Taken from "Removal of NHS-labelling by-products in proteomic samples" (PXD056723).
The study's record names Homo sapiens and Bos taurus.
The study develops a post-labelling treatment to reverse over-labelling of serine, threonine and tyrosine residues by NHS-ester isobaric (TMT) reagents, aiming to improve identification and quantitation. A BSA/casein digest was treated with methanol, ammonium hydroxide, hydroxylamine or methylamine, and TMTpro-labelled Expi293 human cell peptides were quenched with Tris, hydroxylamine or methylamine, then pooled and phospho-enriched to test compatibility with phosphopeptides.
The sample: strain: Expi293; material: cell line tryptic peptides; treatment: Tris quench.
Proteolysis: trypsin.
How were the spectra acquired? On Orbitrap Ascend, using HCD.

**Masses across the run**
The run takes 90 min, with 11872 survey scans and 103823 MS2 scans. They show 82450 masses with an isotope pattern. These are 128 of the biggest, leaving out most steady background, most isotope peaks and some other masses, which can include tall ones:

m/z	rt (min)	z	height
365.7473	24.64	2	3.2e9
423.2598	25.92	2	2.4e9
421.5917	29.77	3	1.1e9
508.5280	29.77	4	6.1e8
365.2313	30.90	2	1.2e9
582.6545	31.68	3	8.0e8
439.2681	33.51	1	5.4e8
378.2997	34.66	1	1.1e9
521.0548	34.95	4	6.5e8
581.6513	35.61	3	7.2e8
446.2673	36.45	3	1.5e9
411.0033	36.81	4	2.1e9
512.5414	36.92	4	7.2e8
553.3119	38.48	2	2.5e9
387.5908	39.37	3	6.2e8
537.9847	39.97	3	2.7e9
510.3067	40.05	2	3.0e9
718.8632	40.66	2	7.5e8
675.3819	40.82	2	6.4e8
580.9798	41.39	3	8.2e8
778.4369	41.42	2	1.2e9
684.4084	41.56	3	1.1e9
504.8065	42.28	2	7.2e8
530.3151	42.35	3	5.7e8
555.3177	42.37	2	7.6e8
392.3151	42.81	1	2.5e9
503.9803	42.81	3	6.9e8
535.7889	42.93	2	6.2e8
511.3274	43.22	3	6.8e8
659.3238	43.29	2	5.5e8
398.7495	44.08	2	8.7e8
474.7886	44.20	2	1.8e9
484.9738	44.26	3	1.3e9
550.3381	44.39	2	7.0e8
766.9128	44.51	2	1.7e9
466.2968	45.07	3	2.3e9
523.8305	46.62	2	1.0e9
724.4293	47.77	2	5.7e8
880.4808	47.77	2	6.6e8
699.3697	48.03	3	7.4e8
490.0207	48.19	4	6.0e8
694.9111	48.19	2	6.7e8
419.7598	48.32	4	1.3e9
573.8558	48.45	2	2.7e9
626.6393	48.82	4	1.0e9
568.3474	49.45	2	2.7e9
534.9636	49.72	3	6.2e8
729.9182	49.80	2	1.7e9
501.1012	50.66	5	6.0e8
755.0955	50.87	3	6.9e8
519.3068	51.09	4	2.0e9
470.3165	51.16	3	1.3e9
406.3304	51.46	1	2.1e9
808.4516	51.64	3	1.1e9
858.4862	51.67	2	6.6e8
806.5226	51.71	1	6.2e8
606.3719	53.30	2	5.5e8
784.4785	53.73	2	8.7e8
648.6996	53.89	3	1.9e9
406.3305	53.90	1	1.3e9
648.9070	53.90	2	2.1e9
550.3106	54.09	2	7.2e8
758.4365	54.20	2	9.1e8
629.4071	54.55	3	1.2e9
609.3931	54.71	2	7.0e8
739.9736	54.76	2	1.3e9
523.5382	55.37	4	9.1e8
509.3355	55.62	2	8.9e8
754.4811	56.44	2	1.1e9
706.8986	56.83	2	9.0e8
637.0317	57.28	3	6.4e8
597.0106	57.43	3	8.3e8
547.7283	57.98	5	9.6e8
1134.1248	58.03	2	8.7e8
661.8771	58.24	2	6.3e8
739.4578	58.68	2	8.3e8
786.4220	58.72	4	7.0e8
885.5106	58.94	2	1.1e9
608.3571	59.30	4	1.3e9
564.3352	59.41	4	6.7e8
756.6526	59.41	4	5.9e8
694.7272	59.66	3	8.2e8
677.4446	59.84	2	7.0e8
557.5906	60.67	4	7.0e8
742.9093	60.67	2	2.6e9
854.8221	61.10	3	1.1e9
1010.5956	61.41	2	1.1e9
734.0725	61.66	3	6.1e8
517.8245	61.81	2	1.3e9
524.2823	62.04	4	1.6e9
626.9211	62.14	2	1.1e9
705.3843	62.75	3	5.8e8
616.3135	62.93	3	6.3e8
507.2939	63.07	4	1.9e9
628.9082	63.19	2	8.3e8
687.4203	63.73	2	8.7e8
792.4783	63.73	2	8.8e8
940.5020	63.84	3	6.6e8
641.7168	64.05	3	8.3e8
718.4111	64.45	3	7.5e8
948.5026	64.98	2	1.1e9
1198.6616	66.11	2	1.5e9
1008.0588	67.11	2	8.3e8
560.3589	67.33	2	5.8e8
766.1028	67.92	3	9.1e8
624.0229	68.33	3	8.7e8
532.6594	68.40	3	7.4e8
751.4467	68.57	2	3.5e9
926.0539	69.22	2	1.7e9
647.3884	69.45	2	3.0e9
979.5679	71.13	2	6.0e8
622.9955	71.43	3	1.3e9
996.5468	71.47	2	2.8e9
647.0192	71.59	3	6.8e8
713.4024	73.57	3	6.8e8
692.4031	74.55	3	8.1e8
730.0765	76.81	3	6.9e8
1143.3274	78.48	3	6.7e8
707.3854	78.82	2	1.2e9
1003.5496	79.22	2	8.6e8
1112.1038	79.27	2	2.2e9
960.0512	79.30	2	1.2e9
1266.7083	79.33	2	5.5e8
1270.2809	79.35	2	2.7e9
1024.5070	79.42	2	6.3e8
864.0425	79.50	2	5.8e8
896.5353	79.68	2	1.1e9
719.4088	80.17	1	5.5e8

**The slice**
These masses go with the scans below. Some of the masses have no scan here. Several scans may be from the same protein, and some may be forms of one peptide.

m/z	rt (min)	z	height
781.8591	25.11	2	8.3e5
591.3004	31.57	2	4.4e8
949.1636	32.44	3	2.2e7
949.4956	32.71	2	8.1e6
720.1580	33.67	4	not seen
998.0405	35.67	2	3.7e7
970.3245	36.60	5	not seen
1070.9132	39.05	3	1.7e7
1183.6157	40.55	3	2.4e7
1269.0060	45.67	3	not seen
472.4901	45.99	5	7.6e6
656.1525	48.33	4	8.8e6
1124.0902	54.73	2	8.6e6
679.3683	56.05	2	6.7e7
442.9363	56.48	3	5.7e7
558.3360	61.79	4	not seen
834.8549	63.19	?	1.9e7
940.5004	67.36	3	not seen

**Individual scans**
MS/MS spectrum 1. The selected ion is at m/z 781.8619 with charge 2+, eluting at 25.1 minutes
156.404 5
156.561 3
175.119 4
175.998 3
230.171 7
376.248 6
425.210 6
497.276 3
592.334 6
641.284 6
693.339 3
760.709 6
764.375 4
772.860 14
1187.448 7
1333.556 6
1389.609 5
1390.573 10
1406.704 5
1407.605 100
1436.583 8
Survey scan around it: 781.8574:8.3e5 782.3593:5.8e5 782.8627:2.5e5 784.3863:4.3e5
Leading candidate: [TMTpro]-ASENSESEYSR
Certainty: 99%
Source protein: Putative RNA polymerase II subunit B1 CTD phosphatase RPAP2 (RPAP2, Q8IXW5)
Ion assignments: 175.12: y1; 376.25: b1; 425.21: y3; 641.28: y5; 772.86: p-H2O(2+)

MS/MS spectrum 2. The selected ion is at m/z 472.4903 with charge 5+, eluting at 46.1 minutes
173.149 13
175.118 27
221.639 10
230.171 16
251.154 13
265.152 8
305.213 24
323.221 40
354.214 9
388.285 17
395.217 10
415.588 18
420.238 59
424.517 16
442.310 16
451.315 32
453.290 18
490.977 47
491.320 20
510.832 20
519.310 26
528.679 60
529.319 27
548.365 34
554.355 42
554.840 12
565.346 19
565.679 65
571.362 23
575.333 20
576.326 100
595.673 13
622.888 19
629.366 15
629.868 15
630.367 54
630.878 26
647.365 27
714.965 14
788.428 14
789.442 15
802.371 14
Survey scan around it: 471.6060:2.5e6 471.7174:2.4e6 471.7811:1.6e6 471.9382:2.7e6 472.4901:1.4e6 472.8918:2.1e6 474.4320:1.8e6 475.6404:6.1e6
Leading candidate: [TMTpro]-DVGAQILLHSHK[TMTpro]K[TMTpro]
Certainty: 99%
Source protein: Cytosolic non-specific dipeptidase (CNDP2, Q96KP4)
Ion assignments: 305.21: whole tag; 415.59: y5(3+); 420.24: b1; 442.31: y2(2+); 451.32: y1; 453.29: y6(3+); 490.98: y7(3+); 491.32: a2; 510.83: y3(2+); 519.31: b2; 528.68: y8(3+); 554.36: y4(2+); 571.36: y9(3+); 576.33: b3; 622.89: y5(2+); 629.37: b4-H2O; 647.37: b4

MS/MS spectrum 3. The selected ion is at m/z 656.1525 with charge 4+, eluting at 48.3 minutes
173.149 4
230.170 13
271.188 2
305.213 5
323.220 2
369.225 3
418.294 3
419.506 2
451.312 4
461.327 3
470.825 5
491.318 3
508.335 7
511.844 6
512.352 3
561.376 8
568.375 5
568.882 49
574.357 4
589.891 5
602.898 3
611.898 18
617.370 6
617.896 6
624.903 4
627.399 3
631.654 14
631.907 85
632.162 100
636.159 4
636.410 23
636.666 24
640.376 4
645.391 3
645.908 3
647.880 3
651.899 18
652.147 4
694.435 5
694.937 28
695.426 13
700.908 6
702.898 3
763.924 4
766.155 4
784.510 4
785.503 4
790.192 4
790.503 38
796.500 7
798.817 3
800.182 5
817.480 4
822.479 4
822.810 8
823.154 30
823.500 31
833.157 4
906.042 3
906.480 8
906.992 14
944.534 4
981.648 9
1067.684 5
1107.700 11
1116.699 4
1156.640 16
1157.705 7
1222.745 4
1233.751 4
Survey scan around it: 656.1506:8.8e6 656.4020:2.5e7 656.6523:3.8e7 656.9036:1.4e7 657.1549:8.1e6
Leading candidate: unknown

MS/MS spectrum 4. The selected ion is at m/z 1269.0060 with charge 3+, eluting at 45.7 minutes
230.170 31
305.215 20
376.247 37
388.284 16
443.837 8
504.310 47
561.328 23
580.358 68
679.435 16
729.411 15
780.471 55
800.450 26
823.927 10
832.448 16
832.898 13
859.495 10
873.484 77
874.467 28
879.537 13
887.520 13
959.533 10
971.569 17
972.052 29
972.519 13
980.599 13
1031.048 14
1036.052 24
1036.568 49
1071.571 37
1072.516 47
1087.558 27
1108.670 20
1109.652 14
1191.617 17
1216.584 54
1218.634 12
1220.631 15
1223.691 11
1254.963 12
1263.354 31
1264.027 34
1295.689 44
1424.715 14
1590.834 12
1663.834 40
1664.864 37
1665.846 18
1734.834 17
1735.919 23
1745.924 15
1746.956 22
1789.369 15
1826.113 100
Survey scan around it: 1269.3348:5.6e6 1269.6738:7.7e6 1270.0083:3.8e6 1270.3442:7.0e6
Leading candidate: [TMTpro]-AQGPAASAEEPK[TMTpro]PVEAPAANSDQTVTVK[TMTpro]E
Certainty: 99%
Source protein: Brain acid soluble protein 1 (BASP1, P80723)
Ion assignments: 376.25: b1; 504.31: b2; 561.33: b3; 580.36: y2; 679.44: y3; 729.41: b5; 780.47: y4; 800.45: b6; 823.93: y13-NH3(2+); 832.45: y13(2+); 873.48: b12(2+); 879.54: y5; 980.60: y6; 1036.05: b15(2+); 1071.57: b16(2+); 1087.56: b9; 1108.67: y7; 1216.58: b10; 1223.69: y8; 1263.35: p-NH3(3+); 1745.92: b12

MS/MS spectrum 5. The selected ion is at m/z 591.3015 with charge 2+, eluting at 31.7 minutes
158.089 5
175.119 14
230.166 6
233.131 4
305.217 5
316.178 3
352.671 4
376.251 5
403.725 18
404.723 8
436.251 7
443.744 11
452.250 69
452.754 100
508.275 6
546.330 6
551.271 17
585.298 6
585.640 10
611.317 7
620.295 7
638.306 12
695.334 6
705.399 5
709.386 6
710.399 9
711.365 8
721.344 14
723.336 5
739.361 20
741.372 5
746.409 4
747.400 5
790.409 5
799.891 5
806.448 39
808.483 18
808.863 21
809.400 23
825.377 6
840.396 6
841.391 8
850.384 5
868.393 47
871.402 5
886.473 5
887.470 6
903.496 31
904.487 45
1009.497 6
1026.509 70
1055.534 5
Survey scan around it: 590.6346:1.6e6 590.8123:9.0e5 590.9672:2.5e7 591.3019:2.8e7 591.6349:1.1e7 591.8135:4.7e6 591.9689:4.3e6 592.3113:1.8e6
Leading candidate: no peptide assigned

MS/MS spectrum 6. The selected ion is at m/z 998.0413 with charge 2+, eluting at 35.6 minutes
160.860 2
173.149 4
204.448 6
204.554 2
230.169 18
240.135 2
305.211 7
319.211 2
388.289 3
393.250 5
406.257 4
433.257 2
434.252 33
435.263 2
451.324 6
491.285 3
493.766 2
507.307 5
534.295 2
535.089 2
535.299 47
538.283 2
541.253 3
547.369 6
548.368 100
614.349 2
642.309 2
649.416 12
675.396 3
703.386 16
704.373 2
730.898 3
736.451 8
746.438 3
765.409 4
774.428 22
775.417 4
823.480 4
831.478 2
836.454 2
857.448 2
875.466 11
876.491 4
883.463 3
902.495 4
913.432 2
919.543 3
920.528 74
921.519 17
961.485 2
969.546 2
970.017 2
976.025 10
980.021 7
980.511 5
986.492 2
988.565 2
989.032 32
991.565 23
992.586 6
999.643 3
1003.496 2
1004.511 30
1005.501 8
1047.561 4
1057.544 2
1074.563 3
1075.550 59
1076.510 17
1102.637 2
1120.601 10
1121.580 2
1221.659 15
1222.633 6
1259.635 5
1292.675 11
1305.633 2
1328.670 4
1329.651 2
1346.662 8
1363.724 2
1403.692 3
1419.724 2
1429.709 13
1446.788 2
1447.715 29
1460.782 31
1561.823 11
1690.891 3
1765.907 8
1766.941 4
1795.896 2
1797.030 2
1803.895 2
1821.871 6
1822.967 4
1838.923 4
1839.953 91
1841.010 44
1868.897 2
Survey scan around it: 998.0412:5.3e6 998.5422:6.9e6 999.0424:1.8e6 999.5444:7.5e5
Leading candidate: [TMTpro]-ETPAATEAPSSTPK[TMTpro]
Certainty: 99%
Source protein: Brain acid soluble protein 1 (BASP1, P80723)
Ion assignments: 240.14: PAA internal; 305.21: whole tag; 406.26: a1; 434.25: b1; 507.31: a2; 535.30: b2; 541.25: PAATEA internal; 548.37: y2; 614.35: b3-H2O; 649.42: y3; 675.40: a4; 703.39: b4; 730.90: y12(2+); 736.45: y4; 774.43: b5; 823.48: y5; 857.45: b6-H2O; 875.47: b6; 920.53: y6; 986.49: b7-H2O; 989.03: p-H2O(2+); 991.57: y7; 1004.51: b7; 1047.56: a8; 1057.54: b8-H2O; 1075.55: b8; 1120.60: y8; 1221.66: y9; 1259.64: b10; 1292.68: y10; 1328.67: b11-H2O; 1346.66: b11; 1363.72: y11; 1419.72: a12; 1429.71: b12-H2O; 1447.72: b12; 1460.78: y12; 1561.82: y13

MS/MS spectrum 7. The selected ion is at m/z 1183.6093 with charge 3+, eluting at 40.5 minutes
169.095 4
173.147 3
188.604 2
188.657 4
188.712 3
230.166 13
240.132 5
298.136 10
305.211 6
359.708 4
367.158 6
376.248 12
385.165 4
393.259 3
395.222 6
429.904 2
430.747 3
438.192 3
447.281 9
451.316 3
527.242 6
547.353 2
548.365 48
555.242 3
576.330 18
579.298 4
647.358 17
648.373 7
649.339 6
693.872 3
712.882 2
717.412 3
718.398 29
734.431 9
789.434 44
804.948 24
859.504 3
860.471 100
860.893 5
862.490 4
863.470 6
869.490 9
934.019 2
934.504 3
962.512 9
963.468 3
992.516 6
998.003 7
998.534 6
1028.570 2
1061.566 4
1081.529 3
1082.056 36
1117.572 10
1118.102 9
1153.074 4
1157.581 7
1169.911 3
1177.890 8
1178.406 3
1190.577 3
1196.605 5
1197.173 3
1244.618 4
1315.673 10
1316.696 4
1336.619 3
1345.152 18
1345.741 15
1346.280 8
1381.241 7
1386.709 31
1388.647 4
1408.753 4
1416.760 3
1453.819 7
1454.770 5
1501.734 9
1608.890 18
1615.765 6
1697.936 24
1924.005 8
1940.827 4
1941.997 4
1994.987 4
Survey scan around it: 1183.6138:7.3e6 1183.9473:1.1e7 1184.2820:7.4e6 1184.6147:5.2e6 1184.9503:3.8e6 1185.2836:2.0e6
Leading candidate: [TMTpro]-AAEAAAAPAESAAPAAGEEPSK[TMTpro]EEGEPK[TMTpro]
Certainty: 99%
Source protein: Brain acid soluble protein 1 (BASP1, P80723)
Ion assignments: 169.10: AP internal; 240.13: AAP internal; 298.14: PAE internal; 305.21: whole tag; 376.25: b1; 385.17: PAES internal; 447.28: b2; 451.32: y1; 527.24: PAESAA internal; 548.37: y2; 576.33: b3; 647.36: b4; 717.41: y4-NH3; 718.40: b5; 734.43: y4; 789.43: b6; 804.95: y9(2+); 860.47: b7; 863.47: y5; 869.49: y10(2+); 962.51: y12(2+); 992.52: y6; 998.00: y13(2+); 1028.57: b9; 1082.06: y15(2+); 1117.57: y16(2+); 1157.58: b10; 1196.61: y18(2+); 1244.62: b11; 1315.67: b12; 1386.71: b13; 1608.89: y9; 1924.01: y12

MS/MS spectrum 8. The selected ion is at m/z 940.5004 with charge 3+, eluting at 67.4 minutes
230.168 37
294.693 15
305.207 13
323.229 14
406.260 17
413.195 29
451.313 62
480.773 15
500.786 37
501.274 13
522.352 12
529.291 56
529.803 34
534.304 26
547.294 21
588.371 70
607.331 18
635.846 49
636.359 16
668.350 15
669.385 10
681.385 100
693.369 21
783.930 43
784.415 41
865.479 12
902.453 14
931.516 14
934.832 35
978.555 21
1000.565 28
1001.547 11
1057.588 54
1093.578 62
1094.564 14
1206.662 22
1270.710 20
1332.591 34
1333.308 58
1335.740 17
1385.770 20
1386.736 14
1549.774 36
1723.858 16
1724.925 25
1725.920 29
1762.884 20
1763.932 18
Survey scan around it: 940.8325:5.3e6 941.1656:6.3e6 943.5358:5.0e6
Leading candidate: [TMTpro]-TQFPSLDIEVDGGVGPDTVHK[TMTpro]
Certainty: 99%
Source protein: Ribulose-phosphate 3-epimerase (RPE, Q96AT9)
Ion assignments: 294.69: y2(2+); 406.26: b1; 451.31: y1; 500.79: y6(2+); 529.29: y7(2+); 588.37: y2; 607.33: y9(2+); 635.85: y10(2+); 681.39: b3; 693.37: y11(2+); 865.48: b5; 934.83: p-NH3(3+); 978.56: b6; 1000.57: y6; 1057.59: y7; 1093.58: b7; 1206.66: b8; 1270.71: y10; 1549.77: b11; 1762.88: b14

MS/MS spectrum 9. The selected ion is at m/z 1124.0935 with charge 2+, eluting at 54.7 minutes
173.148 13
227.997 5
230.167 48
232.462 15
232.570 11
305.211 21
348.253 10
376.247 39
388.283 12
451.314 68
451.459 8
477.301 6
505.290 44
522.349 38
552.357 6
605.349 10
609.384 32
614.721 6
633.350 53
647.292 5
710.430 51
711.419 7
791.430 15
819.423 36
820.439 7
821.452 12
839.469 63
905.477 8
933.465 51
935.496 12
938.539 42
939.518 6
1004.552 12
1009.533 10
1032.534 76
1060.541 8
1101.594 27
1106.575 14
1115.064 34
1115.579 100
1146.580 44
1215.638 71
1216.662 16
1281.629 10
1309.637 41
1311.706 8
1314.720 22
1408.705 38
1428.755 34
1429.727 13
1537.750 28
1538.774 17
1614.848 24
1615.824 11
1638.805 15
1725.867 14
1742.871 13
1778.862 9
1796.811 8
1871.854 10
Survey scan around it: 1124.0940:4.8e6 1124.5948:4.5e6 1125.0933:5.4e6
Leading candidate: [TMTpro]-AEQWNVNYVETSAK[TMTpro]
Certainty: 99%
Source protein: Ras-related protein Ral-A (RALA, P11233)
Ion assignments: 305.21: whole tag; 348.25: a1; 376.25: b1; 451.31: y1; 477.30: a2; 505.29: b2; 522.35: y2; 605.35: a3; 609.38: y3; 633.35: b3; 710.43: y4; 791.43: a4; 819.42: b4; 821.45: y5-H2O; 839.47: y5; 905.48: a5; 933.47: b5; 938.54: y6; 1032.53: b6; 1101.59: y7; 1115.06: p-H2O(2+); 1115.58: p-NH3(2+); 1146.58: b7; 1215.64: y8; 1309.64: b8; 1314.72: y9; 1408.71: b9; 1428.76: y10; 1537.75: b10; 1614.85: y11; 1638.81: b11; 1725.87: y12-NH3; 1742.87: y12; 1778.86: b13-H2O

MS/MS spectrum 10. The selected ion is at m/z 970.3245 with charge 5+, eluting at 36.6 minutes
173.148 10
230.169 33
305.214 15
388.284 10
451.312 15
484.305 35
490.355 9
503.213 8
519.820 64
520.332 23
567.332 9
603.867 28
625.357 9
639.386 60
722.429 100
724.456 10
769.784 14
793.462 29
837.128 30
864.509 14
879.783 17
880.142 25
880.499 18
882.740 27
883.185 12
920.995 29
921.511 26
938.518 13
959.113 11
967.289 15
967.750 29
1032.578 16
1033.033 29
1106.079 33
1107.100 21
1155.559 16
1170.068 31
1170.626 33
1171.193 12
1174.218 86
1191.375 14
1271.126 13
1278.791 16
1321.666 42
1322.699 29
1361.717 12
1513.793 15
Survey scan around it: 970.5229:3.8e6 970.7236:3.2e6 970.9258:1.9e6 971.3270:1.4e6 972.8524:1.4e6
Leading candidate: [TMTpro]-K[TMTpro]TEAPAAPAAQETK[TMTpro]SDGAPASDSK[TMTpro]PGSSEAAPSSK[TMTpro]
Certainty: 90%
Source protein: Brain acid soluble protein 1 (BASP1, P80723)
Ion assignments: 305.21: whole tag; 451.31: y1; 484.31: b3(2+); 519.82: b4(2+); 520.33: y2-H2O; 603.87: b6(2+); 639.39: b7(2+); 722.43: y4; 769.78: b14(3+); 793.46: y5; 837.13: b16(3+); 864.51: y6; 921.00: y13(2+); 1106.08: y17(2+); 1271.13: y21(2+); 1321.67: y11

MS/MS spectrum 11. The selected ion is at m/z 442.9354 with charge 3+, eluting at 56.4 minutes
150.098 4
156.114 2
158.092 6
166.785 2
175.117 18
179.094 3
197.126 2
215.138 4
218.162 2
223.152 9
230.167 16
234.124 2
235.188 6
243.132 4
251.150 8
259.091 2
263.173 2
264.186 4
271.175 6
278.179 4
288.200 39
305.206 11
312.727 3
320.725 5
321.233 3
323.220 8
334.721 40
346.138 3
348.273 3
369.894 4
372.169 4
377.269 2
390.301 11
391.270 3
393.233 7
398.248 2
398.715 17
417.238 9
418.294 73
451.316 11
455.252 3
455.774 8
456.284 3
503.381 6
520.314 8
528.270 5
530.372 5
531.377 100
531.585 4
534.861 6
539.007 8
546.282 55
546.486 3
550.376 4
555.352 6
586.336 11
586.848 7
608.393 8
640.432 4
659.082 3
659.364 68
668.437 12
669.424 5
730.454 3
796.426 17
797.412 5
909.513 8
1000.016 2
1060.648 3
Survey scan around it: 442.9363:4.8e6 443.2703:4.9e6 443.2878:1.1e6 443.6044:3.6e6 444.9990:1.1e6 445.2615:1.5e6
Leading candidate: [TMTpro]-LLHIEELR
Certainty: 99%
Source protein: RNA transcription, translation and transport factor protein (RTRAF, Q9Y224)
Ion assignments: 158.09: y1-NH3; 175.12: y1; 215.14: IE-CO internal; 223.15: LH-CO internal; 243.13: IE internal; 251.15: LH internal; 259.09: EE internal; 271.18: y2-NH3; 288.20: y2; 334.72: b3(2+); 372.17: IEE internal; 390.30: a1; 398.72: y6(2+); 417.24: y3; 418.29: b1; 455.25: y7(2+); 503.38: a2; 528.27: y4-H2O; 531.38: b2; 546.28: y4; 640.43: a3; 659.36: y5; 668.44: b3; 796.43: y6; 909.51: y7

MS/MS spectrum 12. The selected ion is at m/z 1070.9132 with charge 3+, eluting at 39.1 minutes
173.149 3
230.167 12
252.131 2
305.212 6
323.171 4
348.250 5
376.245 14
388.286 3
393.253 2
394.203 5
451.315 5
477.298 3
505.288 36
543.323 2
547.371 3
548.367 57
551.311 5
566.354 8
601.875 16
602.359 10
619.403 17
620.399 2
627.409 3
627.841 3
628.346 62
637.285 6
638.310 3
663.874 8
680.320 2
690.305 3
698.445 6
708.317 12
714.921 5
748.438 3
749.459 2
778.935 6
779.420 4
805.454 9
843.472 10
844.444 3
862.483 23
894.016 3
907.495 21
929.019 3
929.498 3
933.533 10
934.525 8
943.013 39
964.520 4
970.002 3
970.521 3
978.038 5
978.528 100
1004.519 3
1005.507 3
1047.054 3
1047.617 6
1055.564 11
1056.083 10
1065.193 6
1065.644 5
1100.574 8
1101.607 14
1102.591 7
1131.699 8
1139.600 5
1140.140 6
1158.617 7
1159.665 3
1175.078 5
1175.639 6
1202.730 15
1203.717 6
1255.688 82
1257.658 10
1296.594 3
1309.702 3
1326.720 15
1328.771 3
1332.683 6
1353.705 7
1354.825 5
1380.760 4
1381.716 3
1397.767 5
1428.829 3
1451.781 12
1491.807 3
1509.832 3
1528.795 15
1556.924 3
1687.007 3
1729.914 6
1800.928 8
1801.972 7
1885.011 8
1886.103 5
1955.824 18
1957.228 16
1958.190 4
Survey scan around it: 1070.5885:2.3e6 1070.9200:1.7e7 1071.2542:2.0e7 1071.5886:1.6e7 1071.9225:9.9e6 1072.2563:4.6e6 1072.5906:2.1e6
Leading candidate: [TMTpro]-AEPPK[TMTpro]APEQEQAAPGPAAGGEAPK[TMTpro]
Certainty: 99%
Source protein: Brain acid soluble protein 1 (BASP1, P80723)
Ion assignments: 252.13: PGP internal; 305.21: whole tag; 323.17: APGP internal; 348.25: a1; 376.25: b1; 394.20: PGPAA internal; 451.32: y1; 477.30: a2; 505.29: b2; 548.37: y2; 551.31: y9(2+); 566.35: b5(2+); 601.88: b6(2+); 619.40: y3; 627.41: PPK[TMTpro] internal; 628.35: y11(2+); 663.87: y12(2+); 698.45: PPK[TMTpro]A internal; 714.92: b8(2+); 748.44: y4; 778.94: b9(2+); 805.45: y5; 843.47: b10(2+); 862.48: y6; 907.50: b11(2+); 933.53: y7; 943.01: b12(2+); 970.00: b13-NH3(2+); 978.53: b13(2+); 1047.05: b15-NH3(2+); 1055.56: b15(2+); 1101.61: y9; 1131.70: b5; 1139.60: b17(2+); 1158.62: y10; 1202.73: b6; 1255.69: y11; 1309.70: y12-NH3; 1326.72: y12; 1353.71: y22(2+); 1380.76: y13-NH3; 1397.77: y13; 1428.83: b8; 1556.92: b9; 1885.01: b12

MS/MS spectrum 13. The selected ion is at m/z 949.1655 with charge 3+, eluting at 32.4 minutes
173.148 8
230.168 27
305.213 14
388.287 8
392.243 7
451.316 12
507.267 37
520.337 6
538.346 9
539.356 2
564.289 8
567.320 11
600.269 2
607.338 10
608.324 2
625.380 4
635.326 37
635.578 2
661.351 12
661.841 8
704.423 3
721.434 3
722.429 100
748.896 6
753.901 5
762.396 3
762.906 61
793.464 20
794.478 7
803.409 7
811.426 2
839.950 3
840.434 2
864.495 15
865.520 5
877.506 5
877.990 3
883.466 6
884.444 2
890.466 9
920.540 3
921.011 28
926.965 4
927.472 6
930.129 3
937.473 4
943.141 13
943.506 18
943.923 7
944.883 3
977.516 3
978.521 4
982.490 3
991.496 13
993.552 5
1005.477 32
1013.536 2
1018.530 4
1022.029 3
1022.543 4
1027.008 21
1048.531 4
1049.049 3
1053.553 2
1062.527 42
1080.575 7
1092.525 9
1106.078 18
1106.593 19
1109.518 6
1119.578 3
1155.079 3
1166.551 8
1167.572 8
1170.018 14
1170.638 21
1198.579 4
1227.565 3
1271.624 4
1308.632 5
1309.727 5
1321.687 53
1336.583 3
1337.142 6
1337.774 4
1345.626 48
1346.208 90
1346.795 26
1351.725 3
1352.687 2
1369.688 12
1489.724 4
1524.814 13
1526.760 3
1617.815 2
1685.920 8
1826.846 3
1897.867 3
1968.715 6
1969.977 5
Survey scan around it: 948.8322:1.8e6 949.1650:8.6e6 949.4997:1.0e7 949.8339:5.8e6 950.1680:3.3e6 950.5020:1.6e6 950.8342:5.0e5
Relative to scan 10, the neutral mass is about 2002.11 Da lighter. Shared peaks include scan 10's y1, y4, y5, y6, y11, y13(2+) and y17(2+).
Leading candidate: [TMTpro]-SDGAPASDSK[TMTpro]PGSSEAAPSSK[TMTpro]
Certainty: 99%
Source protein: Brain acid soluble protein 1 (BASP1, P80723)
Ion assignments: 305.21: whole tag; 392.24: b1; 451.32: y1; 507.27: b2; 520.34: y2-H2O; 538.35: y2; 564.29: b3; 625.38: y3; 635.33: b4; 661.35: y11(2+); 704.42: y4-H2O; 722.43: y4; 753.90: b10-H2O(2+); 762.91: b10(2+); 793.46: y5; 803.41: b6; 811.43: b11(2+); 839.95: b12(2+); 864.50: y6; 877.51: y12(2+); 883.47: b13(2+); 921.01: y13(2+); 926.97: b14(2+); 927.47: b14(2+) isotope; 943.14: p-H2O(3+); 943.51: p-NH3(3+); 978.52: y14(2+); 982.49: b15-H2O(2+); 991.50: b15(2+); 993.55: y7; 1005.48: b8; 1013.54: y15-NH3(2+); 1022.03: y15(2+); 1027.01: b16(2+); 1048.53: y16-H2O(2+); 1049.05: y16-NH3(2+); 1062.53: b17(2+); 1080.58: y8; 1092.53: b9; 1106.08: y17(2+); 1321.69: y11; 1524.81: b10

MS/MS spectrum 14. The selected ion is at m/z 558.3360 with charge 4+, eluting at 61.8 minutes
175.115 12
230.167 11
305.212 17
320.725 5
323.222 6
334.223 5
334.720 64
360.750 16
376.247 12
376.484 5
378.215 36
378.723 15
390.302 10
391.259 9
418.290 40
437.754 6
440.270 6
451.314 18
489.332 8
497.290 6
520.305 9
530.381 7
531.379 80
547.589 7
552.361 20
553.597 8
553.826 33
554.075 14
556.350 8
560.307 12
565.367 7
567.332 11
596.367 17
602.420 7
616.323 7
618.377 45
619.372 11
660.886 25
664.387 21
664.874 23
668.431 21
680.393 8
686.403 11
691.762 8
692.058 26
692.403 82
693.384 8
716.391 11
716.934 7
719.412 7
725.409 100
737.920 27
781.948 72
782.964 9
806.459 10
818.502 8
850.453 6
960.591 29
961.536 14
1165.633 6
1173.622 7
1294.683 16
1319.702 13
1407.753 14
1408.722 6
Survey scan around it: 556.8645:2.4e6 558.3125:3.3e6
Against scan 11, the neutral mass is about 903.53 Da heavier. Shared peaks include scan 11's b1, b2, b3 and b3(2+).
Leading candidate: [TMTpro]-LLHIEELRELQTK[TMTpro]
Certainty: 99%
Source protein: RNA transcription, translation and transport factor protein (RTRAF, Q9Y224)
Ion assignments: 305.21: whole tag; 334.72: b3(2+); 390.30: a1; 391.26: b4(2+); 418.29: b1; 451.31: y1; 520.31: b6(2+); 531.38: b2; 552.36: y2; 553.83: p-H2O(4+); 554.08: p-NH3(4+); 567.33: y11(3+); 596.37: y7(2+); 660.89: y8(2+); 668.43: b3; 716.39: y9-H2O(2+); 719.41: b9(2+); 725.41: y9(2+); 781.95: y10(2+)

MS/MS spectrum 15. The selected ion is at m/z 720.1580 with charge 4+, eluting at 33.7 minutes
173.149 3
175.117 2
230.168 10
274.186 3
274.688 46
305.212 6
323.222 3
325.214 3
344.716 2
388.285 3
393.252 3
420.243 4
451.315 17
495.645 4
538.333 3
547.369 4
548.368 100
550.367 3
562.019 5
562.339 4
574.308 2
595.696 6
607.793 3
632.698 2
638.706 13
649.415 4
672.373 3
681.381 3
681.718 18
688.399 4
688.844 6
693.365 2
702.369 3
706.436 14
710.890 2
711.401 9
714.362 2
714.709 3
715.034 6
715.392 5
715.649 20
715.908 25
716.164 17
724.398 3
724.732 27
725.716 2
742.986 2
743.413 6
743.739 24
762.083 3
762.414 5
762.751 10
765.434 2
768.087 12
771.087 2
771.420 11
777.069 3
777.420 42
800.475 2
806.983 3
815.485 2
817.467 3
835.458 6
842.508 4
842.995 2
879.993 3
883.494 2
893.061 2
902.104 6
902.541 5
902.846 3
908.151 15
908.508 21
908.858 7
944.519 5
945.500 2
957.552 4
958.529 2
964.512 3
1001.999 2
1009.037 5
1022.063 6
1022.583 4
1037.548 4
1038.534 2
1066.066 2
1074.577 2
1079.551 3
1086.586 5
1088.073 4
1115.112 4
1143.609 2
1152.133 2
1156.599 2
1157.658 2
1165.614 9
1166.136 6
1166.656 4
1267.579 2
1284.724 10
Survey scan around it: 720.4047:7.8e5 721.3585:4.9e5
Leading candidate: [TMTpro]-DK[TMTpro]K[TMTpro]AEGAATEEEGTPK[TMTpro]
Certainty: 99%
Source protein: Brain acid soluble protein 1 (BASP1, P80723)
Ion assignments: 274.69: y2(2+); 305.21: whole tag; 325.21: y3(2+); 344.72: y4-H2O(2+); 420.24: b1; 451.32: y1; 495.65: b5(3+); 538.33: b7(3+); 548.37: y2; 562.02: b8(3+); 595.70: b9(3+); 638.71: b10(3+); 649.42: y3; 681.72: b11(3+); 688.84: y11-NH3(2+); 706.44: y4; 715.65: p-H2O(4+); 715.91: p-NH3(4+); 716.16: p-NH3(4+) isotope; 724.73: b12(3+); 743.74: b13(3+); 777.42: b14(3+); 806.98: b7(2+); 817.47: y5-H2O; 842.51: b8(2+); 957.55: b10(2+); 964.51: y6; 1022.06: b11(2+); 1086.59: b12(2+); 1115.11: b13(2+); 1165.61: b14(2+)

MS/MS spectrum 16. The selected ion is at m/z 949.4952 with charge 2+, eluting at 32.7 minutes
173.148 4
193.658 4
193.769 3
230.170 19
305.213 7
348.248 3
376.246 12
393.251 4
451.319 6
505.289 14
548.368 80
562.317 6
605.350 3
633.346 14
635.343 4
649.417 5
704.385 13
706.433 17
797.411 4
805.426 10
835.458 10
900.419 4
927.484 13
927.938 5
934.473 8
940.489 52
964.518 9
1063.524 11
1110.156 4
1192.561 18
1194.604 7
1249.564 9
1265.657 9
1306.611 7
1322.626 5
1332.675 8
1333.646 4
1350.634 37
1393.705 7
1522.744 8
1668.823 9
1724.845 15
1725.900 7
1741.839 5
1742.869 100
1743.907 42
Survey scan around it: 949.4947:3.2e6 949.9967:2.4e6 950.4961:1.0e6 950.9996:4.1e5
Against scan 15, this peptide measures about 979.63 Da lighter. Recurring here: scan 15's y1, y2, y3, y4 and y6.
Leading candidate: [TMTpro]-AEGAATEEEGTPK[TMTpro]
Certainty: 99%
Source protein: Brain acid soluble protein 1 (BASP1, P80723)
Ion assignments: 305.21: whole tag; 348.25: a1; 376.25: b1; 451.32: y1; 505.29: b2; 548.37: y2; 562.32: b3; 605.35: a4; 633.35: b4; 649.42: y3; 704.39: b5; 706.43: y4; 805.43: b6; 934.47: b7; 940.49: p-H2O(2+); 964.52: y6; 1063.52: b8; 1192.56: b9; 1194.60: y8; 1249.56: b10; 1265.66: y9; 1322.63: a11; 1350.63: b11; 1393.71: y11; 1522.74: y12

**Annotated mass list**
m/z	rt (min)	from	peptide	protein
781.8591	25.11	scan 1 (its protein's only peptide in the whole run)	[TMTpro]-ASENSESEYSR	RPAP2 (rests on one peptide)
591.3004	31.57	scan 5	unassigned	-
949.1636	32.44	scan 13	[TMTpro]-SDGAPASDSK[TMTpro]PGSSEAAPSSK[TMTpro]	BASP1
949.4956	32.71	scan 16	[TMTpro]-AEGAATEEEGTPK[TMTpro]	BASP1
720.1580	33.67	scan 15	[TMTpro]-DK[TMTpro]K[TMTpro]AEGAATEEEGTPK[TMTpro]	BASP1
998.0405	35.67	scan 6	[TMTpro]-ETPAATEAPSSTPK[TMTpro]	BASP1
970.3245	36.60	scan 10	[TMTpro]-K[TMTpro]TEAPAAPAAQETK[TMTpro]SDGAPASDSK[TMTpro]PGSSEAAPSSK[TMTpro]	BASP1
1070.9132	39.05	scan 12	[TMTpro]-AEPPK[TMTpro]APEQEQAAPGPAAGGEAPK[TMTpro]	BASP1
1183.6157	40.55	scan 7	[TMTpro]-AAEAAAAPAESAAPAAGEEPSK[TMTpro]EEGEPK[TMTpro]	BASP1
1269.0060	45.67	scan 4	[TMTpro]-AQGPAASAEEPK[TMTpro]PVEAPAANSDQTVTVK[TMTpro]E	BASP1
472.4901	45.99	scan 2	[TMTpro]-DVGAQILLHSHK[TMTpro]K[TMTpro]	CNDP2
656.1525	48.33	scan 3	unassigned	-
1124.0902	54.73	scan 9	[TMTpro]-AEQWNVNYVETSAK[TMTpro]	RALA
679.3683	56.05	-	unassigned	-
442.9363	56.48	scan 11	[TMTpro]-LLHIEELR	RTRAF
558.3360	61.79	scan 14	[TMTpro]-LLHIEELRELQTK[TMTpro]	RTRAF
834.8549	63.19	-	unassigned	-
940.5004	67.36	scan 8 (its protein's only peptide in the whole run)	[TMTpro]-TQFPSLDIEVDGGVGPDTVHK[TMTpro]	RPE (rests on one peptide)

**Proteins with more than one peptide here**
- Scans 4, 6, 7, 10, 12, 13, 15 and 16: 8 peptides of Brain acid soluble protein 1 (BASP1, P80723). These scans cover residues 23-38 and 98-227 of its 227 residues.
- Scans 11 and 14: 2 peptides of RNA transcription, translation and transport factor protein (RTRAF, Q9Y224). These scans cover residues 206-218 of its 244 residues.